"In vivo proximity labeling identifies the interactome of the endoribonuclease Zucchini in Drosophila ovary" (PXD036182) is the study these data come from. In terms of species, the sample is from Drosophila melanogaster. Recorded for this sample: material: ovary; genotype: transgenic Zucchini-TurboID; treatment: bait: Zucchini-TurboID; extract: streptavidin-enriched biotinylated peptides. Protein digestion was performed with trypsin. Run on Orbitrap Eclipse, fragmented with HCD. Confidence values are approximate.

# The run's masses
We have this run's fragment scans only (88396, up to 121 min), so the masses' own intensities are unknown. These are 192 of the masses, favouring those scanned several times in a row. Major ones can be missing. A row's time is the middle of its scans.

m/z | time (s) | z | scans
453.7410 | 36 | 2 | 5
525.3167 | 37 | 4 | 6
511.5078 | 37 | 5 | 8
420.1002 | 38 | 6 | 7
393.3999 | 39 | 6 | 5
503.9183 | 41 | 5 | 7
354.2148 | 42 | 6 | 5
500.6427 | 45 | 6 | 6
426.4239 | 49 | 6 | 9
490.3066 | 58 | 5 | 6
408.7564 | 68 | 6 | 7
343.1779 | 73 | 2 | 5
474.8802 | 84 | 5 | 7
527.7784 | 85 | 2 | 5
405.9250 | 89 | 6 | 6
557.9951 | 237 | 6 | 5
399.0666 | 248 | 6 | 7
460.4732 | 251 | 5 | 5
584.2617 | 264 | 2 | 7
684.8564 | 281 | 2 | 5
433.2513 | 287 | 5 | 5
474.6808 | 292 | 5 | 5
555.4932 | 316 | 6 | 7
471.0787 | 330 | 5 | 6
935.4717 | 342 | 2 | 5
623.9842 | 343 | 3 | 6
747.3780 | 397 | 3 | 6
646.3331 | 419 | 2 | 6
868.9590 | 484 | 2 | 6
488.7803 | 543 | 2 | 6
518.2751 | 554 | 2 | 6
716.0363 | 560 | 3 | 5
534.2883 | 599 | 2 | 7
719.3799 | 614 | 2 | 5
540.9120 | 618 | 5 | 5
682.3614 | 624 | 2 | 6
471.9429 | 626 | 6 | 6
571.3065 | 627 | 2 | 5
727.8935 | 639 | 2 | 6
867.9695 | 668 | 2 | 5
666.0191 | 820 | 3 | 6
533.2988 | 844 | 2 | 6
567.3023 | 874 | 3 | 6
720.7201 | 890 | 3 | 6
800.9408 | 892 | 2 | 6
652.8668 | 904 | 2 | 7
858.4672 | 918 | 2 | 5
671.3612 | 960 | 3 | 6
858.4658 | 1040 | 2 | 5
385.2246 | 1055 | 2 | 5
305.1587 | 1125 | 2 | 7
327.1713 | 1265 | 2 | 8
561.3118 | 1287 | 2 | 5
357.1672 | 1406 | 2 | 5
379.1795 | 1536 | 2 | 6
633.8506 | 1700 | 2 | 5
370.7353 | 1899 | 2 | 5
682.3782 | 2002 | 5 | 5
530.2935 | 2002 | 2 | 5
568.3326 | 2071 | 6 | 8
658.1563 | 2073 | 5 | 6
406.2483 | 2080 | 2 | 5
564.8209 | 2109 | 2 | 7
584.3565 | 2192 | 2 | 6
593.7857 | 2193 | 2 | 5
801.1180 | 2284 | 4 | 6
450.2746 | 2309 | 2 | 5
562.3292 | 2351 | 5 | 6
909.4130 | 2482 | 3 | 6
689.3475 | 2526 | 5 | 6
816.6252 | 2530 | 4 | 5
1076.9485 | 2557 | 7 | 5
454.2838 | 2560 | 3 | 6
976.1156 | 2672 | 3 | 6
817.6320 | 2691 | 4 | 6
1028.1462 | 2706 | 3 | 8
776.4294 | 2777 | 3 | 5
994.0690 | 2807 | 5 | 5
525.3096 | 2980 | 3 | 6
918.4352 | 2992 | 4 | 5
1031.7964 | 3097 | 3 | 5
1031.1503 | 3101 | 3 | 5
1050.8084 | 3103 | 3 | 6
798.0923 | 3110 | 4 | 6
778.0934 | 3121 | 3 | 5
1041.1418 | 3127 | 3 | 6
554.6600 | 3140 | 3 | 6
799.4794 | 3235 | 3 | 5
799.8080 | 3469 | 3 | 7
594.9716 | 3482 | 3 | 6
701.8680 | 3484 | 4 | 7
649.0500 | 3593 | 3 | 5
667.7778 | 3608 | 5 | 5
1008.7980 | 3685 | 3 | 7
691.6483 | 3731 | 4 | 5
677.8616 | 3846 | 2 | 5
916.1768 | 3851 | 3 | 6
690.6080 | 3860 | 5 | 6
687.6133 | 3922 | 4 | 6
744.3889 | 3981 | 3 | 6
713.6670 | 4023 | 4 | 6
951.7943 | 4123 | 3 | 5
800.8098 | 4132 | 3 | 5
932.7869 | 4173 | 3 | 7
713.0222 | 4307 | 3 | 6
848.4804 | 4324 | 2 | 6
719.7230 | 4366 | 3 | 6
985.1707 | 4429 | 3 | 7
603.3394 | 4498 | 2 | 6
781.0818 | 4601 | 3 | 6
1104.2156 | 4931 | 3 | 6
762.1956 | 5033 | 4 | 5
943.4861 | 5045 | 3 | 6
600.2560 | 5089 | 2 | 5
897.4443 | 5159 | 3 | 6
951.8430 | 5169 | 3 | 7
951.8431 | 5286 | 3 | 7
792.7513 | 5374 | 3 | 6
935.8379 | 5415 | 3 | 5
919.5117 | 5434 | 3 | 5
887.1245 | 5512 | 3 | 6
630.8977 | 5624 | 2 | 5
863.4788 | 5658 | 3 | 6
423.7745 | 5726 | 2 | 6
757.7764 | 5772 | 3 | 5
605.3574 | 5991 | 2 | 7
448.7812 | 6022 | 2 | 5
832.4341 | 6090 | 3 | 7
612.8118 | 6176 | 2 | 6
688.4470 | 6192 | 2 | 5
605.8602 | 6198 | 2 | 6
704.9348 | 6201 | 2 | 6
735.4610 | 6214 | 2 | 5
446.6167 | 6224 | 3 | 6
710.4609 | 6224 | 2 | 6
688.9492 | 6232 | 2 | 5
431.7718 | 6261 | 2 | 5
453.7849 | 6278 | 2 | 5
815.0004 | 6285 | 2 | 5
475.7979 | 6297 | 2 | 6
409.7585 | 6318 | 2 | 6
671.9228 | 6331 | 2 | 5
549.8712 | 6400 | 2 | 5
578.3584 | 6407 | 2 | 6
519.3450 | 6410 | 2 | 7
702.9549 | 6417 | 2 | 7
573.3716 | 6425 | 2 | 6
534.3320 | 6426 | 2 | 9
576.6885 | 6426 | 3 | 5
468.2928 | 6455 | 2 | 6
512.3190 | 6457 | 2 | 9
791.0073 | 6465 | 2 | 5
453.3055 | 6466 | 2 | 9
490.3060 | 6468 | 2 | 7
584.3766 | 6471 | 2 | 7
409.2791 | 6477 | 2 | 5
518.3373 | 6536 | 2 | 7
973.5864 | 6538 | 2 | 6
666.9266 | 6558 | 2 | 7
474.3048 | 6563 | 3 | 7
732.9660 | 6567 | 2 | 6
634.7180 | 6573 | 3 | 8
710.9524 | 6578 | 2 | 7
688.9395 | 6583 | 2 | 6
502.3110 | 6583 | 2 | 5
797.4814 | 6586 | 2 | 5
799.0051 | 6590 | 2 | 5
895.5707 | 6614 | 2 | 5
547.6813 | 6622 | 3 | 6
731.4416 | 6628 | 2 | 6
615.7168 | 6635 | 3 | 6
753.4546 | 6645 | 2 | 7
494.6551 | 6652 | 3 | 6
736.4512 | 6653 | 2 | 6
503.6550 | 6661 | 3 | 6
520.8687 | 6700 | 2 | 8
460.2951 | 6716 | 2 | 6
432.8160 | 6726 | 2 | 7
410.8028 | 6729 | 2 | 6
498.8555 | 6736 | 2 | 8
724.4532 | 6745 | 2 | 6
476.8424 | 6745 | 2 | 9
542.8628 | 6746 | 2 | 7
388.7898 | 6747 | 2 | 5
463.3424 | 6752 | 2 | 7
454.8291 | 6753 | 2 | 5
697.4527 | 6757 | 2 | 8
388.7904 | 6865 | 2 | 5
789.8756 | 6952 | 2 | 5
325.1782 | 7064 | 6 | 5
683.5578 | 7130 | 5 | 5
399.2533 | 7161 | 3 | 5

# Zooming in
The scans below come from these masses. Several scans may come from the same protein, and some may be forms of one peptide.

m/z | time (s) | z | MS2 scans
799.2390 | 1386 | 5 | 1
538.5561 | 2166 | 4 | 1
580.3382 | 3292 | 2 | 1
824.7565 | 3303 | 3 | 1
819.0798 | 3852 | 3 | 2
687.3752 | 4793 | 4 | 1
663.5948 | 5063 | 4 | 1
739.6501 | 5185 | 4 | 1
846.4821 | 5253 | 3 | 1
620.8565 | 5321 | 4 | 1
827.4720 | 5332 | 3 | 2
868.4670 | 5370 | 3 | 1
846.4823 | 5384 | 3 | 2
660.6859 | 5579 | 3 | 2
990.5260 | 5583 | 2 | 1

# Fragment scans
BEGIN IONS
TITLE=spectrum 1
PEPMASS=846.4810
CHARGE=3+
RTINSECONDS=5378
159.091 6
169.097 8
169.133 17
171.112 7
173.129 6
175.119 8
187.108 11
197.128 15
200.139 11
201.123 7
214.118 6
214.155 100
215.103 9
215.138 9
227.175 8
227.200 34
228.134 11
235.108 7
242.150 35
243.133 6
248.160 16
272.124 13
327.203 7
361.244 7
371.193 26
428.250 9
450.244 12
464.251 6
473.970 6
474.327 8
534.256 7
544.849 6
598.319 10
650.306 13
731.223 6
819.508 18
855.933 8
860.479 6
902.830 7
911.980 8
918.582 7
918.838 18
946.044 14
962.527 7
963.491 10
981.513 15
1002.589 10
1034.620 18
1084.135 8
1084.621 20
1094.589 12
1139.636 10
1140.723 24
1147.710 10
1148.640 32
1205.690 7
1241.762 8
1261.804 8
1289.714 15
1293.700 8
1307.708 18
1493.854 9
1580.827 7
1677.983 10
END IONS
Peptide: (+57.02)-ALEYINVAIDHTPTLIELLITK
ID confidence: tentative
Labelled peaks:
- a2, 214.16
- b2, 242.15
- y2, 248.16
- internal INV, 327.20
- y3, 361.24
- b3, 371.19
- y4, 474.33
- b4, 534.26
- y17(2+), 946.04
- y18(2+), 1002.59
- y20-18(2+), 1139.64
- y10, 1140.72
- y20(2+), 1148.64
- y11, 1241.76
- y13, 1493.85
- y15, 1677.98

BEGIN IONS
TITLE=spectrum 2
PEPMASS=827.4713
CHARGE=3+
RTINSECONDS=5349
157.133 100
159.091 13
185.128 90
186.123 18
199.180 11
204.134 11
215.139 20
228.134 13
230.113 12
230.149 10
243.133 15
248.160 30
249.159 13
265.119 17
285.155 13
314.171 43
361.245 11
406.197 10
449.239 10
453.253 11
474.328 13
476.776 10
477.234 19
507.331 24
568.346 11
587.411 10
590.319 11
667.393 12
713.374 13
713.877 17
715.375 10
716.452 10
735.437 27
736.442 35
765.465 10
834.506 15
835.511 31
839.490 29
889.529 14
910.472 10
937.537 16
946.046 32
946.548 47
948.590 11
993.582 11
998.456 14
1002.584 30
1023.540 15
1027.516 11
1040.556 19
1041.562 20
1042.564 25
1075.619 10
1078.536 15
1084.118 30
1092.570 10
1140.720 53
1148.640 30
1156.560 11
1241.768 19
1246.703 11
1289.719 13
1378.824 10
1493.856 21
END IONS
Peptide: ALEYINVAIDHTPTLIELLITK
ID confidence: firm
Labelled peaks:
- a2, 157.13
- b2, 185.13
- internal TL, 215.14
- internal IN, 228.13
- y2-18, 230.15
- internal LE, 243.13
- y2, 248.16
- internal NVA, 285.16
- b3, 314.17
- y3, 361.25
- internal LEY, 406.20
- a4, 449.24
- y4, 474.33
- b4, 477.23
- y5, 587.41
- b5, 590.32
- y6, 716.45
- y15(2+), 839.49
- y17-17(2+), 937.54
- y17(2+), 946.05
- y17(2+) isotope, 946.55
- y18-18(2+), 993.58
- y18(2+), 1002.58
- y19(2+), 1084.12
- y10, 1140.72
- y20(2+), 1148.64
- y11, 1241.77
- y12, 1378.82
- y13, 1493.86

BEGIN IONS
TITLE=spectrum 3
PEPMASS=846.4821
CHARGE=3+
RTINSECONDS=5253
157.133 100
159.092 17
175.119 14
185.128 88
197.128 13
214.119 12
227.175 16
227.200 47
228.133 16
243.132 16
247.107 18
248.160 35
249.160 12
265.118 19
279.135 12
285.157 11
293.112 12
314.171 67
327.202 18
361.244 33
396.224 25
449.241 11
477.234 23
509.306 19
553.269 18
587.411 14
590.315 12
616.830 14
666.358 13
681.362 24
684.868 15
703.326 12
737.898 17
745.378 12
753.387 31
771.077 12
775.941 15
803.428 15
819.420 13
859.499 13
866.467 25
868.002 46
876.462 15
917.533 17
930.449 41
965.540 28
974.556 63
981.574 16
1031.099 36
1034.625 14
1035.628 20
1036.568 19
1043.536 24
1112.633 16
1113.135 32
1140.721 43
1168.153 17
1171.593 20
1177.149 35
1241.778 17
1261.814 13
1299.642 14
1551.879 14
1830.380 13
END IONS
Against scan 2, the neutral mass is about 57.03 Da heavier. The peaks in common include that scan's b3, b4, b5, y2, y3, y5, y10 and y11. Shifted by that mass, divided by the ion's charge: scan 2's y15(2+) to 868.00, y17(2+) to 974.56, y18(2+) to 1031.10, y19(2+) to 1112.63, y20(2+) to 1177.15.
Peptide: ALEYINVAIDH(+57.02)TPTLIELLITK
ID confidence: fair
Other candidates: ALEYINVAID(+57.02)HTPTLIELLITK (speculative)
The site of the modification is ambiguous.
Labelled peaks for the leading candidate:
- a2, 157.13
- b2, 185.13
- internal NV, 214.12
- internal LI, 227.18
- internal IN, 228.13
- internal LE, 243.13
- y2, 248.16
- internal EY-28, 265.12
- internal NVA, 285.16
- internal EY, 293.11
- b3, 314.17
- internal INV, 327.20
- y3, 361.24
- a4, 449.24
- b4, 477.23
- y5, 587.41
- b5, 590.32
- y13(2+), 775.94
- b7, 803.43
- y15(2+), 868.00
- y16(2+), 917.53
- y17(2+), 974.56
- y18(2+), 1031.10
- y19(2+), 1112.63
- y19(2+) isotope, 1113.14
- y10, 1140.72
- y20-18(2+), 1168.15
- y20(2+), 1177.15
- y11, 1241.78

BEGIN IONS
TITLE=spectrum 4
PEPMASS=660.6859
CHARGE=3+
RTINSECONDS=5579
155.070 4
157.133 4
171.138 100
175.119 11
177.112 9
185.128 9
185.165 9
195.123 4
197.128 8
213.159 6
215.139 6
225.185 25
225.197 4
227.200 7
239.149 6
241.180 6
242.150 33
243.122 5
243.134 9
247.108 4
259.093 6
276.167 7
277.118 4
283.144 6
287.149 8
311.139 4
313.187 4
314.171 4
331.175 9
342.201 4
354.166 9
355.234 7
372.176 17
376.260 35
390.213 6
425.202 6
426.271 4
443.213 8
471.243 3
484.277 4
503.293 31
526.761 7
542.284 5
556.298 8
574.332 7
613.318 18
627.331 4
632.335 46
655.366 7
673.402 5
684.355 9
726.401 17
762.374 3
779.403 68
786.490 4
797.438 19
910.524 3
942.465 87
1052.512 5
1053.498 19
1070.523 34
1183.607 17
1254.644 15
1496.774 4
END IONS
Peptide: AAVIEELALQYFENLTR
ID confidence: firm
Labelled peaks:
- internal LA-28, 157.13
- y1, 175.12
- internal LA, 185.13
- internal VI-28, 185.17
- internal LT-18, 197.13
- internal VI, 213.16
- internal LT, 215.14
- b3, 242.15
- internal IE, 243.13
- internal EE, 259.09
- y2, 276.17
- internal FE, 277.12
- internal YF-28, 283.14
- internal YF, 311.14
- internal ALQ, 313.19
- internal ELA, 314.17
- internal VIE, 342.20
- internal IEE-18, 354.17
- b4, 355.23
- internal IEE, 372.18
- internal LALQ, 426.27
- internal EELA, 443.21
- internal VIEE, 471.24
- b5, 484.28
- y4, 503.29
- y8-18(2+), 526.76
- b6, 613.32
- y5, 632.34
- b7, 726.40
- y6-17, 762.37
- y6, 779.40
- b8, 797.44
- b9, 910.52
- y7, 942.47
- y8-18, 1052.51
- y8-17, 1053.50
- y8, 1070.52
- y9, 1183.61
- y10, 1254.64
- y12, 1496.77

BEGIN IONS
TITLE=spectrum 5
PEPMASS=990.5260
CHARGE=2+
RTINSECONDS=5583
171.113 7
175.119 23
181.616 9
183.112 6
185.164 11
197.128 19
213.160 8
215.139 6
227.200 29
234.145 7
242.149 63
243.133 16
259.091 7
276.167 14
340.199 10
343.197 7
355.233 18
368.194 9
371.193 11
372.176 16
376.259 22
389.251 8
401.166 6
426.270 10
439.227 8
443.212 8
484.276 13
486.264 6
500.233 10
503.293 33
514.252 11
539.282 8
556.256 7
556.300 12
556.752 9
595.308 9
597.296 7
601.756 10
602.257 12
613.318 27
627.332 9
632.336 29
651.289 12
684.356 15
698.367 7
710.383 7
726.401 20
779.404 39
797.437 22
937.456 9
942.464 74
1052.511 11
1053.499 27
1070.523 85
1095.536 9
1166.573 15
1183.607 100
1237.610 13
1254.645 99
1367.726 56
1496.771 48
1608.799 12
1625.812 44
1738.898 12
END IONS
The same neutral mass as scan 4, at another charge and at about the same time. The peaks in common include scan 4's y4, y5, y6, y7, y8, y9, y10 and y12.
Peptide: AAVIEELALQYFENLTR
ID confidence: firm
Labelled peaks:
- internal AV, 171.11
- y1, 175.12
- internal VI-28, 185.16
- internal LT-18, 197.13
- internal VI, 213.16
- internal LT, 215.14
- b3, 242.15
- internal IE, 243.13
- internal EE, 259.09
- y2, 276.17
- b4, 355.23
- internal IEE, 372.18
- y3, 389.25
- internal LALQ, 426.27
- internal EELA, 443.21
- b5, 484.28
- y4-17, 486.26
- y4, 503.29
- b6-18, 595.31
- b6, 613.32
- y5, 632.34
- b7, 726.40
- y6, 779.40
- b8, 797.44
- y7, 942.46
- y8-18, 1052.51
- y8-17, 1053.50
- y8, 1070.52
- y9-17, 1166.57
- y9, 1183.61
- y10-17, 1237.61
- y10, 1254.65
- y11, 1367.73
- y12, 1496.77
- y13-17, 1608.80
- y13, 1625.81
- y14, 1738.90

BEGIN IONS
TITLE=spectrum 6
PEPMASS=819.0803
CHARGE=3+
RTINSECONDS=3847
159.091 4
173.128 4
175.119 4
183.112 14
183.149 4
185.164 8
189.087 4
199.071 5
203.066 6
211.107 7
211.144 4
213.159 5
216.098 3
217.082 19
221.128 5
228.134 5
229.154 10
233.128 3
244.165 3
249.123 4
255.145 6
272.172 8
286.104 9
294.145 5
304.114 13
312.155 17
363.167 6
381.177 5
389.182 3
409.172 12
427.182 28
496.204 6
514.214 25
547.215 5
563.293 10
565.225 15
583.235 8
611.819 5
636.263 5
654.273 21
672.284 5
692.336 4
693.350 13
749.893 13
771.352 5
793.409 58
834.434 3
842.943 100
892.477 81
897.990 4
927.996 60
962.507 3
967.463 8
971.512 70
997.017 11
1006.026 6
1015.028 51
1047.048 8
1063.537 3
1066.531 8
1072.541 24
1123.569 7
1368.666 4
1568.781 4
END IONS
Peptide: (-17.03)-QVTDSSAVVSIYRVFQEQYPR
ID confidence: firm
Labelled peaks:
- y1, 175.12
- a2, 183.11
- internal TD-28, 189.09
- internal TD-18, 199.07
- internal DS, 203.07
- b2, 211.11
- internal TD, 217.08
- y2-17, 255.15
- y2, 272.17
- internal TDS-18, 286.10
- b3-18, 294.15
- internal TDS, 304.11
- b3, 312.16
- internal QYP, 389.18
- b4-18, 409.17
- b4, 427.18
- b5-18, 496.20
- b5, 514.21
- y4, 563.29
- b6-18, 583.24
- y9(2+), 611.82
- b7-18, 654.27
- b7, 672.28
- y5, 692.34
- y10(2+), 693.35
- y11(2+), 749.89
- b8, 771.35
- y12(2+), 793.41
- y13-17(2+), 834.43
- y13(2+), 842.94
- y14(2+), 892.48
- y15(2+), 928.00
- y16-18(2+), 962.51
- y7, 967.46
- y16(2+), 971.51
- y17-18(2+), 1006.03
- y17(2+), 1015.03
- y18-18(2+), 1063.54
- y8, 1066.53
- y18(2+), 1072.54
- y10-17, 1368.67
- y12-17, 1568.78

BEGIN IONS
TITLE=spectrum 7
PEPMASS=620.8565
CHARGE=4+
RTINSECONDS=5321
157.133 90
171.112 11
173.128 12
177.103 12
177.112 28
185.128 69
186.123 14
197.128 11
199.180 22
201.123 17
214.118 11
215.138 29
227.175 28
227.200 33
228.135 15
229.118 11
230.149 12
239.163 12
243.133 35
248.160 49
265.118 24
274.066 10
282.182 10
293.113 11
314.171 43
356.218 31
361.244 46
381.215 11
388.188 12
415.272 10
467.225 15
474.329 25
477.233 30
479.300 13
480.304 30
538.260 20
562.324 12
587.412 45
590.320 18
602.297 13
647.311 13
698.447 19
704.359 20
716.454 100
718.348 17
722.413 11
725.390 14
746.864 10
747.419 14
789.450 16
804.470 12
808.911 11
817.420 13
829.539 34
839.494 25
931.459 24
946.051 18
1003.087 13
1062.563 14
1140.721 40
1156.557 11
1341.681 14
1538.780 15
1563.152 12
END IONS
Same neutral mass as scan 2, in a different charge state and at about the same time. Recurring here: scan 2's y2, y3, y4, y5, y6, y10, y15(2+) and y17(2+).
Peptide: ALEYINVAIDHTPTLIELLITK
ID confidence: firm
Labelled peaks:
- a2, 157.13
- internal VA, 171.11
- b2, 185.13
- internal NV-28, 186.12
- internal TL-18, 197.13
- internal LI-28, 199.18
- internal ID-28, 201.12
- internal NV, 214.12
- internal TL, 215.14
- internal LI, 227.18
- internal IN, 228.14
- internal ID, 229.12
- y2-18, 230.15
- internal LE, 243.13
- y2, 248.16
- internal EY-28, 265.12
- internal EY, 293.11
- b3, 314.17
- internal LIE, 356.22
- y3, 361.24
- y7(2+), 415.27
- internal IDHT, 467.23
- y4, 474.33
- b4, 477.23
- a5, 562.32
- y5, 587.41
- b5, 590.32
- y6-18, 698.45
- b6, 704.36
- y6, 716.45
- y7, 829.54
- y15(2+), 839.49
- y17(2+), 946.05
- y10, 1140.72
- b14, 1538.78

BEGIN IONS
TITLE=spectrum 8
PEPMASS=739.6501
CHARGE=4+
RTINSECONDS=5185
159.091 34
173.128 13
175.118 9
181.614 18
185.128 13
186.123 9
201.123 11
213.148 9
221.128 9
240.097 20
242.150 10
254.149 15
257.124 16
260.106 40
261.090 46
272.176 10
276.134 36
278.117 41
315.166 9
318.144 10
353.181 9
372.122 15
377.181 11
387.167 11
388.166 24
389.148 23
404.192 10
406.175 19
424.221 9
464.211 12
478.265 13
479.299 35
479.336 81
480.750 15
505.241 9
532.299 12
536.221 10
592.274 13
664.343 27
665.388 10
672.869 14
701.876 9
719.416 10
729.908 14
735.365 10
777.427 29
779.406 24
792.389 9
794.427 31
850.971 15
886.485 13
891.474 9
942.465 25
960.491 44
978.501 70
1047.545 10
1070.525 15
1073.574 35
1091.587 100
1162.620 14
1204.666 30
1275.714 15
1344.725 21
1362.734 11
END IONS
Peptide: TLHQIPERAAVIEELALQYFENLTR as its M+1 isotope
ID confidence: good
Labelled peaks:
- y1, 175.12
- y3-18(2+), 186.12
- b12(2+), 665.39
- b13(2+), 729.91
- y6, 779.41
- b14(2+), 794.43
- b15(2+), 850.97
- b16(2+), 886.49
- y7, 942.47
- y8, 1070.53

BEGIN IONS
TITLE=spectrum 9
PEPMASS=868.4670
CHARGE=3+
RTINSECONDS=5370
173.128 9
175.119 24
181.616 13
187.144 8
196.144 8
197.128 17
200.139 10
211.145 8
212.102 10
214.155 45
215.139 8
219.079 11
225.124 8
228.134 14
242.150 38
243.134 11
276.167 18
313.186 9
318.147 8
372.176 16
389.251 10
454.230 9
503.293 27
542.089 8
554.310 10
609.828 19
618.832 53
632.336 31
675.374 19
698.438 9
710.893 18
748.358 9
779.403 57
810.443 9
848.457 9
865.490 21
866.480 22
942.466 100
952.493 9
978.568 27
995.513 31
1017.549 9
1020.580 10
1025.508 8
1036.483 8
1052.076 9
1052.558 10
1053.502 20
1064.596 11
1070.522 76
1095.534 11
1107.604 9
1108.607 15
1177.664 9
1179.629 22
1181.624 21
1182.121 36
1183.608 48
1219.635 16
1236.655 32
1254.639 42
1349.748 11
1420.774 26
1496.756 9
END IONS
Against scan 5, the neutral mass is about 623.34 Da heavier. The peaks in common include that scan's y3, y4, y5, y6, y7, y8, y9 and y10. Shifted by that mass: scan 5's b3 to 865.49 (b8 here), b4 to 978.57 (b9 here), b5 to 1107.60 (b10 here), b6 to 1236.66 (b11 here), b7 to 1349.75 (b12 here).
Peptide: QIPERAAVIEELALQYFENLTR
ID confidence: firm
Labelled peaks:
- y1, 175.12
- internal LT-28, 187.14
- internal LT-18, 197.13
- internal NL-28, 200.14
- internal IP, 211.15
- a2, 214.16
- internal LT, 215.14
- b2-17, 225.12
- internal NL, 228.13
- b2, 242.15
- internal IE, 243.13
- y2, 276.17
- internal ALQ, 313.19
- internal IEE, 372.18
- y3, 389.25
- y4, 503.29
- b10(2+), 554.31
- b11-18(2+), 609.83
- b11(2+), 618.83
- y5, 632.34
- b12(2+), 675.37
- b13(2+), 710.89
- y6, 779.40
- b8-17, 848.46
- b8, 865.49
- y7, 942.47
- b9, 978.57
- y8-17, 1053.50
- y8, 1070.52
- b10, 1107.60
- y20(2+), 1181.62
- y20(2+) isotope, 1182.12
- y9, 1183.61
- b11-17, 1219.64
- b11, 1236.66
- y10, 1254.64
- b12, 1349.75
- b13, 1420.77

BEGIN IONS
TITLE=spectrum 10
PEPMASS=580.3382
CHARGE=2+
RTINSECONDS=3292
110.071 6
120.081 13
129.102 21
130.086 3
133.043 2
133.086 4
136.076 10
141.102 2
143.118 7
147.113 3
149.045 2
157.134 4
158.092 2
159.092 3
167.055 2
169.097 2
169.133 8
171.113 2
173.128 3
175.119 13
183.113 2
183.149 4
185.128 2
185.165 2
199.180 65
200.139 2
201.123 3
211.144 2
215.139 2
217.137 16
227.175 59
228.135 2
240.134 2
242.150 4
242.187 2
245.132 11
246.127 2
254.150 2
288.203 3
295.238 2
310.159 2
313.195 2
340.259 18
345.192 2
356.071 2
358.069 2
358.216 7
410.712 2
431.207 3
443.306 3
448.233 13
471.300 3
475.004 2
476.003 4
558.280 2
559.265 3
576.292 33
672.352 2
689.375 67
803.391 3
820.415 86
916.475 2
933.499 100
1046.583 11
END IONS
Peptide: LLLMLQC(+57.02)IR
ID confidence: firm
Labelled peaks:
- C(cam) immonium, 133.04
- y1-17, 158.09
- y1, 175.12
- a2, 199.18
- internal LM-28, 217.14
- b2, 227.18
- internal LQ, 242.15
- internal LM, 245.13
- y2, 288.20
- b3, 340.26
- y5(2+), 345.19
- internal LLM, 358.22
- y6(2+), 410.71
- y3-17, 431.21
- a4, 443.31
- y3, 448.23
- b4, 471.30
- y4-18, 558.28
- y4-17, 559.27
- y4, 576.29
- y5-17, 672.35
- y5, 689.38
- y6-17, 803.39
- y6, 820.42
- y7-17, 916.48
- y7, 933.50
- y8, 1046.58

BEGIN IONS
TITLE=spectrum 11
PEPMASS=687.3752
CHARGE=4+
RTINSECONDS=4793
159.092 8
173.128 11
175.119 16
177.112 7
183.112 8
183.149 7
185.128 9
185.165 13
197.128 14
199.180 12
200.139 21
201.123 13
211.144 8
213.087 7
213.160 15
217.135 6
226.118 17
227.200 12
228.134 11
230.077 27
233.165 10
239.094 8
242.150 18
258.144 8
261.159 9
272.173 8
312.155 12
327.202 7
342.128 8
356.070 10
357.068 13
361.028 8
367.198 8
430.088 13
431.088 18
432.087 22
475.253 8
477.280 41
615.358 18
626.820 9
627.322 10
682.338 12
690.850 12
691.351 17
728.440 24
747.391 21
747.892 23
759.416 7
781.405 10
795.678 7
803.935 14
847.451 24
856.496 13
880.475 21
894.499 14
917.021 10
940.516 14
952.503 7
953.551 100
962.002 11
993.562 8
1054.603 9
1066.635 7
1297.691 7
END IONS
Peptide: DNLQILKDLSLLQIQMRDLEGYK
ID confidence: good
Labelled peaks:
- b2, 230.08
- y3, 367.20
- y10(2+), 626.82
- y10(2+) isotope, 627.32
- y11-17(2+), 682.34
- y11(2+), 690.85
- y11(2+) isotope, 691.35
- y12(2+), 747.39
- y12(2+) isotope, 747.89
- y13(2+), 803.94
- y14(2+), 847.45
- b8, 940.52
- y16-18(2+), 952.50

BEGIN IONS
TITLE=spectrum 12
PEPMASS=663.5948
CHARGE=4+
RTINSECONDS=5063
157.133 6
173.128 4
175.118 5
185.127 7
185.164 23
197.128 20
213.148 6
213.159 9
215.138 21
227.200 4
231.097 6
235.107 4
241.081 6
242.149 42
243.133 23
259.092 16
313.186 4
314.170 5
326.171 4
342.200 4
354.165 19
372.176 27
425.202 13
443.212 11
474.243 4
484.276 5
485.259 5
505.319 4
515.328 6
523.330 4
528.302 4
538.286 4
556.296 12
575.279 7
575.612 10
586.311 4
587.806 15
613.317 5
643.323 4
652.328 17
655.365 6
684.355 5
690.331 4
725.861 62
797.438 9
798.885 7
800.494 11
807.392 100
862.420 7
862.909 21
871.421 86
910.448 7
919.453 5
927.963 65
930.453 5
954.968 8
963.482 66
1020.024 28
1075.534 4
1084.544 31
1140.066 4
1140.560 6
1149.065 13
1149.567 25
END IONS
Compared with scan 5, this peptide measures about 671.31 Da heavier. The peaks in common include that scan's b3, b5, b6, b8 and y1.
Peptide: AAVIEELALQYFENLTRSGHFSR
ID confidence: firm
Labelled peaks:
- internal LA-28, 157.13
- y1, 175.12
- internal LA, 185.13
- internal VI-28, 185.16
- internal LT-18, 197.13
- internal VI, 213.16
- internal LT, 215.14
- internal EE-28, 231.10
- internal FS, 235.11
- internal EE-18, 241.08
- b3, 242.15
- internal IE, 243.13
- internal EE, 259.09
- internal ALQ, 313.19
- internal ELA, 314.17
- internal VIE, 342.20
- internal IEE-18, 354.17
- internal IEE, 372.18
- internal EELA, 443.21
- y8(2+), 474.24
- b5, 484.28
- internal IEEL, 485.26
- y10(2+), 587.81
- b6, 613.32
- y11-18(2+), 643.32
- y11(2+), 652.33
- y6, 690.33
- y12(2+), 725.86
- b8, 797.44
- y13-17(2+), 798.89
- y13(2+), 807.39
- y14-18(2+), 862.42
- y14-17(2+), 862.91
- y14(2+), 871.42
- y15-17(2+), 919.45
- y15(2+), 927.96
- y8-17, 930.45
- y16-17(2+), 954.97
- y16(2+), 963.48
- y17(2+), 1020.02
- y18-18(2+), 1075.53
- y18(2+), 1084.54
- y19-18(2+), 1140.07
- y19-17(2+), 1140.56
- y19(2+), 1149.07
- y19(2+) isotope, 1149.57

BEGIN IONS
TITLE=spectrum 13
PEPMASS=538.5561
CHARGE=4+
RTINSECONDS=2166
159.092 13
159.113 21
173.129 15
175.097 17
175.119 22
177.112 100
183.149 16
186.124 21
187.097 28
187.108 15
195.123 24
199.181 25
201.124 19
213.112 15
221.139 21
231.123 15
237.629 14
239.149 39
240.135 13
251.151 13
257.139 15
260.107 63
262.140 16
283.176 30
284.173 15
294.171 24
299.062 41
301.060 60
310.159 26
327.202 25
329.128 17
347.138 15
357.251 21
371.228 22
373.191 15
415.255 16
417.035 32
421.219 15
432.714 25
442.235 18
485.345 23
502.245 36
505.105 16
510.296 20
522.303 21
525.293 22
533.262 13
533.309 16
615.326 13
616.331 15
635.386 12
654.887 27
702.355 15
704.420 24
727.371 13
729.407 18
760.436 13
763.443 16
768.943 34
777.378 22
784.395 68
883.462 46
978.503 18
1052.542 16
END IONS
Peptide: AAKC(+57.02)AIEVYIRLYDKPLK
ID confidence: good
Labelled peaks:
- y3, 357.25
- y4, 485.35
- b5, 502.25
- b6, 615.33
- y10(2+), 654.89
- y11(2+), 704.42
- y12-17(2+), 760.44
- y6, 763.44
- y12(2+), 768.94

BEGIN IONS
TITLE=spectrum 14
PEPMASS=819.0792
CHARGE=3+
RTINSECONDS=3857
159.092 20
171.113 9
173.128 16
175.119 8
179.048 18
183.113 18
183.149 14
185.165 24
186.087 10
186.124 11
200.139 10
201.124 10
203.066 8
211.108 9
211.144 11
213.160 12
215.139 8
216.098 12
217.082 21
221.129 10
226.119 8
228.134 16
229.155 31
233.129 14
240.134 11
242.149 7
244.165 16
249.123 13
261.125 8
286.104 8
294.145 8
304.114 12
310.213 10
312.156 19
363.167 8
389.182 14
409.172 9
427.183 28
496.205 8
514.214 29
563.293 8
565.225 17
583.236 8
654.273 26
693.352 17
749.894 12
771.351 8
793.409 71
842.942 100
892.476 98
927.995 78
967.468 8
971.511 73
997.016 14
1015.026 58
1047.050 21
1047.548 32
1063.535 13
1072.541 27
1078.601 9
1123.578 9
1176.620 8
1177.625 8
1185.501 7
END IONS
The same precursor as scan 6 and at about the same time. Shared peaks include that scan's y11(2+), y12(2+), y13(2+), y14(2+), y15(2+), y16(2+), y17(2+) and y18(2+).
Peptide: (-17.03)-QVTDSSAVVSIYRVFQEQYPR
ID confidence: firm
Labelled peaks:
- internal AV, 171.11
- internal VT-28, 173.13
- y1, 175.12
- a2, 183.11
- internal VT, 201.12
- internal DS, 203.07
- b2, 211.11
- internal TD, 217.08
- internal YP-28, 233.13
- internal YP, 261.13
- internal TDS-18, 286.10
- b3-18, 294.15
- internal TDS, 304.11
- b3, 312.16
- internal QYP, 389.18
- b4-18, 409.17
- b4, 427.18
- b5-18, 496.21
- b5, 514.21
- y4, 563.29
- b6-18, 583.24
- b7-18, 654.27
- y10(2+), 693.35
- y11(2+), 749.89
- b8, 771.35
- y12(2+), 793.41
- y13(2+), 842.94
- y14(2+), 892.48
- y15(2+), 928.00
- y7, 967.47
- y16(2+), 971.51
- y17(2+), 1015.03
- y18-18(2+), 1063.54
- y18(2+), 1072.54

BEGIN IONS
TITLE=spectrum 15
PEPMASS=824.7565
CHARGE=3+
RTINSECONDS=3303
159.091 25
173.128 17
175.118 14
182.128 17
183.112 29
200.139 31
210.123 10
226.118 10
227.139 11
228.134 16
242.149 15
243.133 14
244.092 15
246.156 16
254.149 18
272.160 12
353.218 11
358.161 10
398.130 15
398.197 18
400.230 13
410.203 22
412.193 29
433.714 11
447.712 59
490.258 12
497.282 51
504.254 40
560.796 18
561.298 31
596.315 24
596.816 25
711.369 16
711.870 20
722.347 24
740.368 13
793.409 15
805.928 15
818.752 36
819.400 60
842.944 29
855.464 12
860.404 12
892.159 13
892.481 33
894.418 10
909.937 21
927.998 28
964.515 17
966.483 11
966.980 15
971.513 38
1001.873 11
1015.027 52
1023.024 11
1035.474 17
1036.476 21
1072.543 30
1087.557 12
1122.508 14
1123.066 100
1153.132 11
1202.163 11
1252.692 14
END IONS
Compared with scan 6, this peptide measures about 17.03 Da heavier. The peaks in common include that scan's y1, y12(2+), y13(2+), y14(2+), y15(2+), y16(2+), y17(2+) and y18(2+). Shifted by that mass: that scan's b2 to 228.13.
Peptide: QVTDSSAVVSIYRVFQEQYPR
ID confidence: firm
Labelled peaks:
- y1, 175.12
- a2, 200.14
- b2-18, 210.12
- b2, 228.13
- y12(2+), 793.41
- precursor-18(3+), 818.75
- y13(2+), 842.94
- y14(2+), 892.48
- y15(2+), 928.00
- y16(2+), 971.51
- y17(2+), 1015.03
- y18(2+), 1072.54
- b11, 1087.56
- y19(2+), 1123.07

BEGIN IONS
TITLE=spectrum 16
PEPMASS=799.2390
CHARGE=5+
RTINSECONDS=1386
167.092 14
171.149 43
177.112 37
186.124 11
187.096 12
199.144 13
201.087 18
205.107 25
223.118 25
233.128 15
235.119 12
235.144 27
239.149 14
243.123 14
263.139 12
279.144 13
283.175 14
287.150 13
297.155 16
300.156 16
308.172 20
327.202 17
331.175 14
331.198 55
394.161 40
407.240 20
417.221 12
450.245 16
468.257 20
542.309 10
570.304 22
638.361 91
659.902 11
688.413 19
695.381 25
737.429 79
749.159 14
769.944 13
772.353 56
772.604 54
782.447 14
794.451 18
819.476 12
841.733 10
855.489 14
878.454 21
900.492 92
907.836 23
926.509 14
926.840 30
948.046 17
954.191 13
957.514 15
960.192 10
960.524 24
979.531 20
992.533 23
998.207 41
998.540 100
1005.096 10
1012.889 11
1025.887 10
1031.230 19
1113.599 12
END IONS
Peptide: unknown

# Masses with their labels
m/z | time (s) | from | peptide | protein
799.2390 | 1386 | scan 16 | unknown | -
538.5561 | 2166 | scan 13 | AAKC(+57.02)AIEVYIRLYDKPLK | Naa15-16
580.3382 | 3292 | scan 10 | LLLMLQC(+57.02)IR | Naa15-16
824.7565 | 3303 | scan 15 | QVTDSSAVVSIYRVFQEQYPR | Naa15-16
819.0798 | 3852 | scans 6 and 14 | (-17.03)-QVTDSSAVVSIYRVFQEQYPR | Naa15-16
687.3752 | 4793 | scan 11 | DNLQILKDLSLLQIQMRDLEGYK | Naa15-16
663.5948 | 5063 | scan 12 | AAVIEELALQYFENLTRSGHFSR | Naa15-16
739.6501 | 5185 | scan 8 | TLHQIPERAAVIEELALQYFENLTR as its M+1 isotope | Naa15-16
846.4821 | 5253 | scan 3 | ALEYINVAIDH(+57.02)TPTLIELLITK (uncertain) | Naa15-16, if the peptide is right
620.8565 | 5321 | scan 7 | ALEYINVAIDHTPTLIELLITK | Naa15-16
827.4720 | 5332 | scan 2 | ALEYINVAIDHTPTLIELLITK | Naa15-16
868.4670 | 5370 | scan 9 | QIPERAAVIEELALQYFENLTR | Naa15-16
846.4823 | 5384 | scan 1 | (+57.02)-ALEYINVAIDHTPTLIELLITK (uncertain) | Naa15-16, if the peptide is right
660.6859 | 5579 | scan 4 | AAVIEELALQYFENLTR | Naa15-16
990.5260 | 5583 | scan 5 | AAVIEELALQYFENLTR | Naa15-16

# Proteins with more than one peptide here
- Scans 2, 4, 5, 6, 7, 8, 9, 10, 11, 12, 13, 14 and 15: 9 peptides of N(Alpha)-acetyltransferase 15/16, isoform A (Naa15-16, Q9VWI2). These scans cover residues 113-135, 269-289, 331-361, 396-417, 560-577 and 693-701 of its 890 residues. Scans 1 and 3 may belong here too.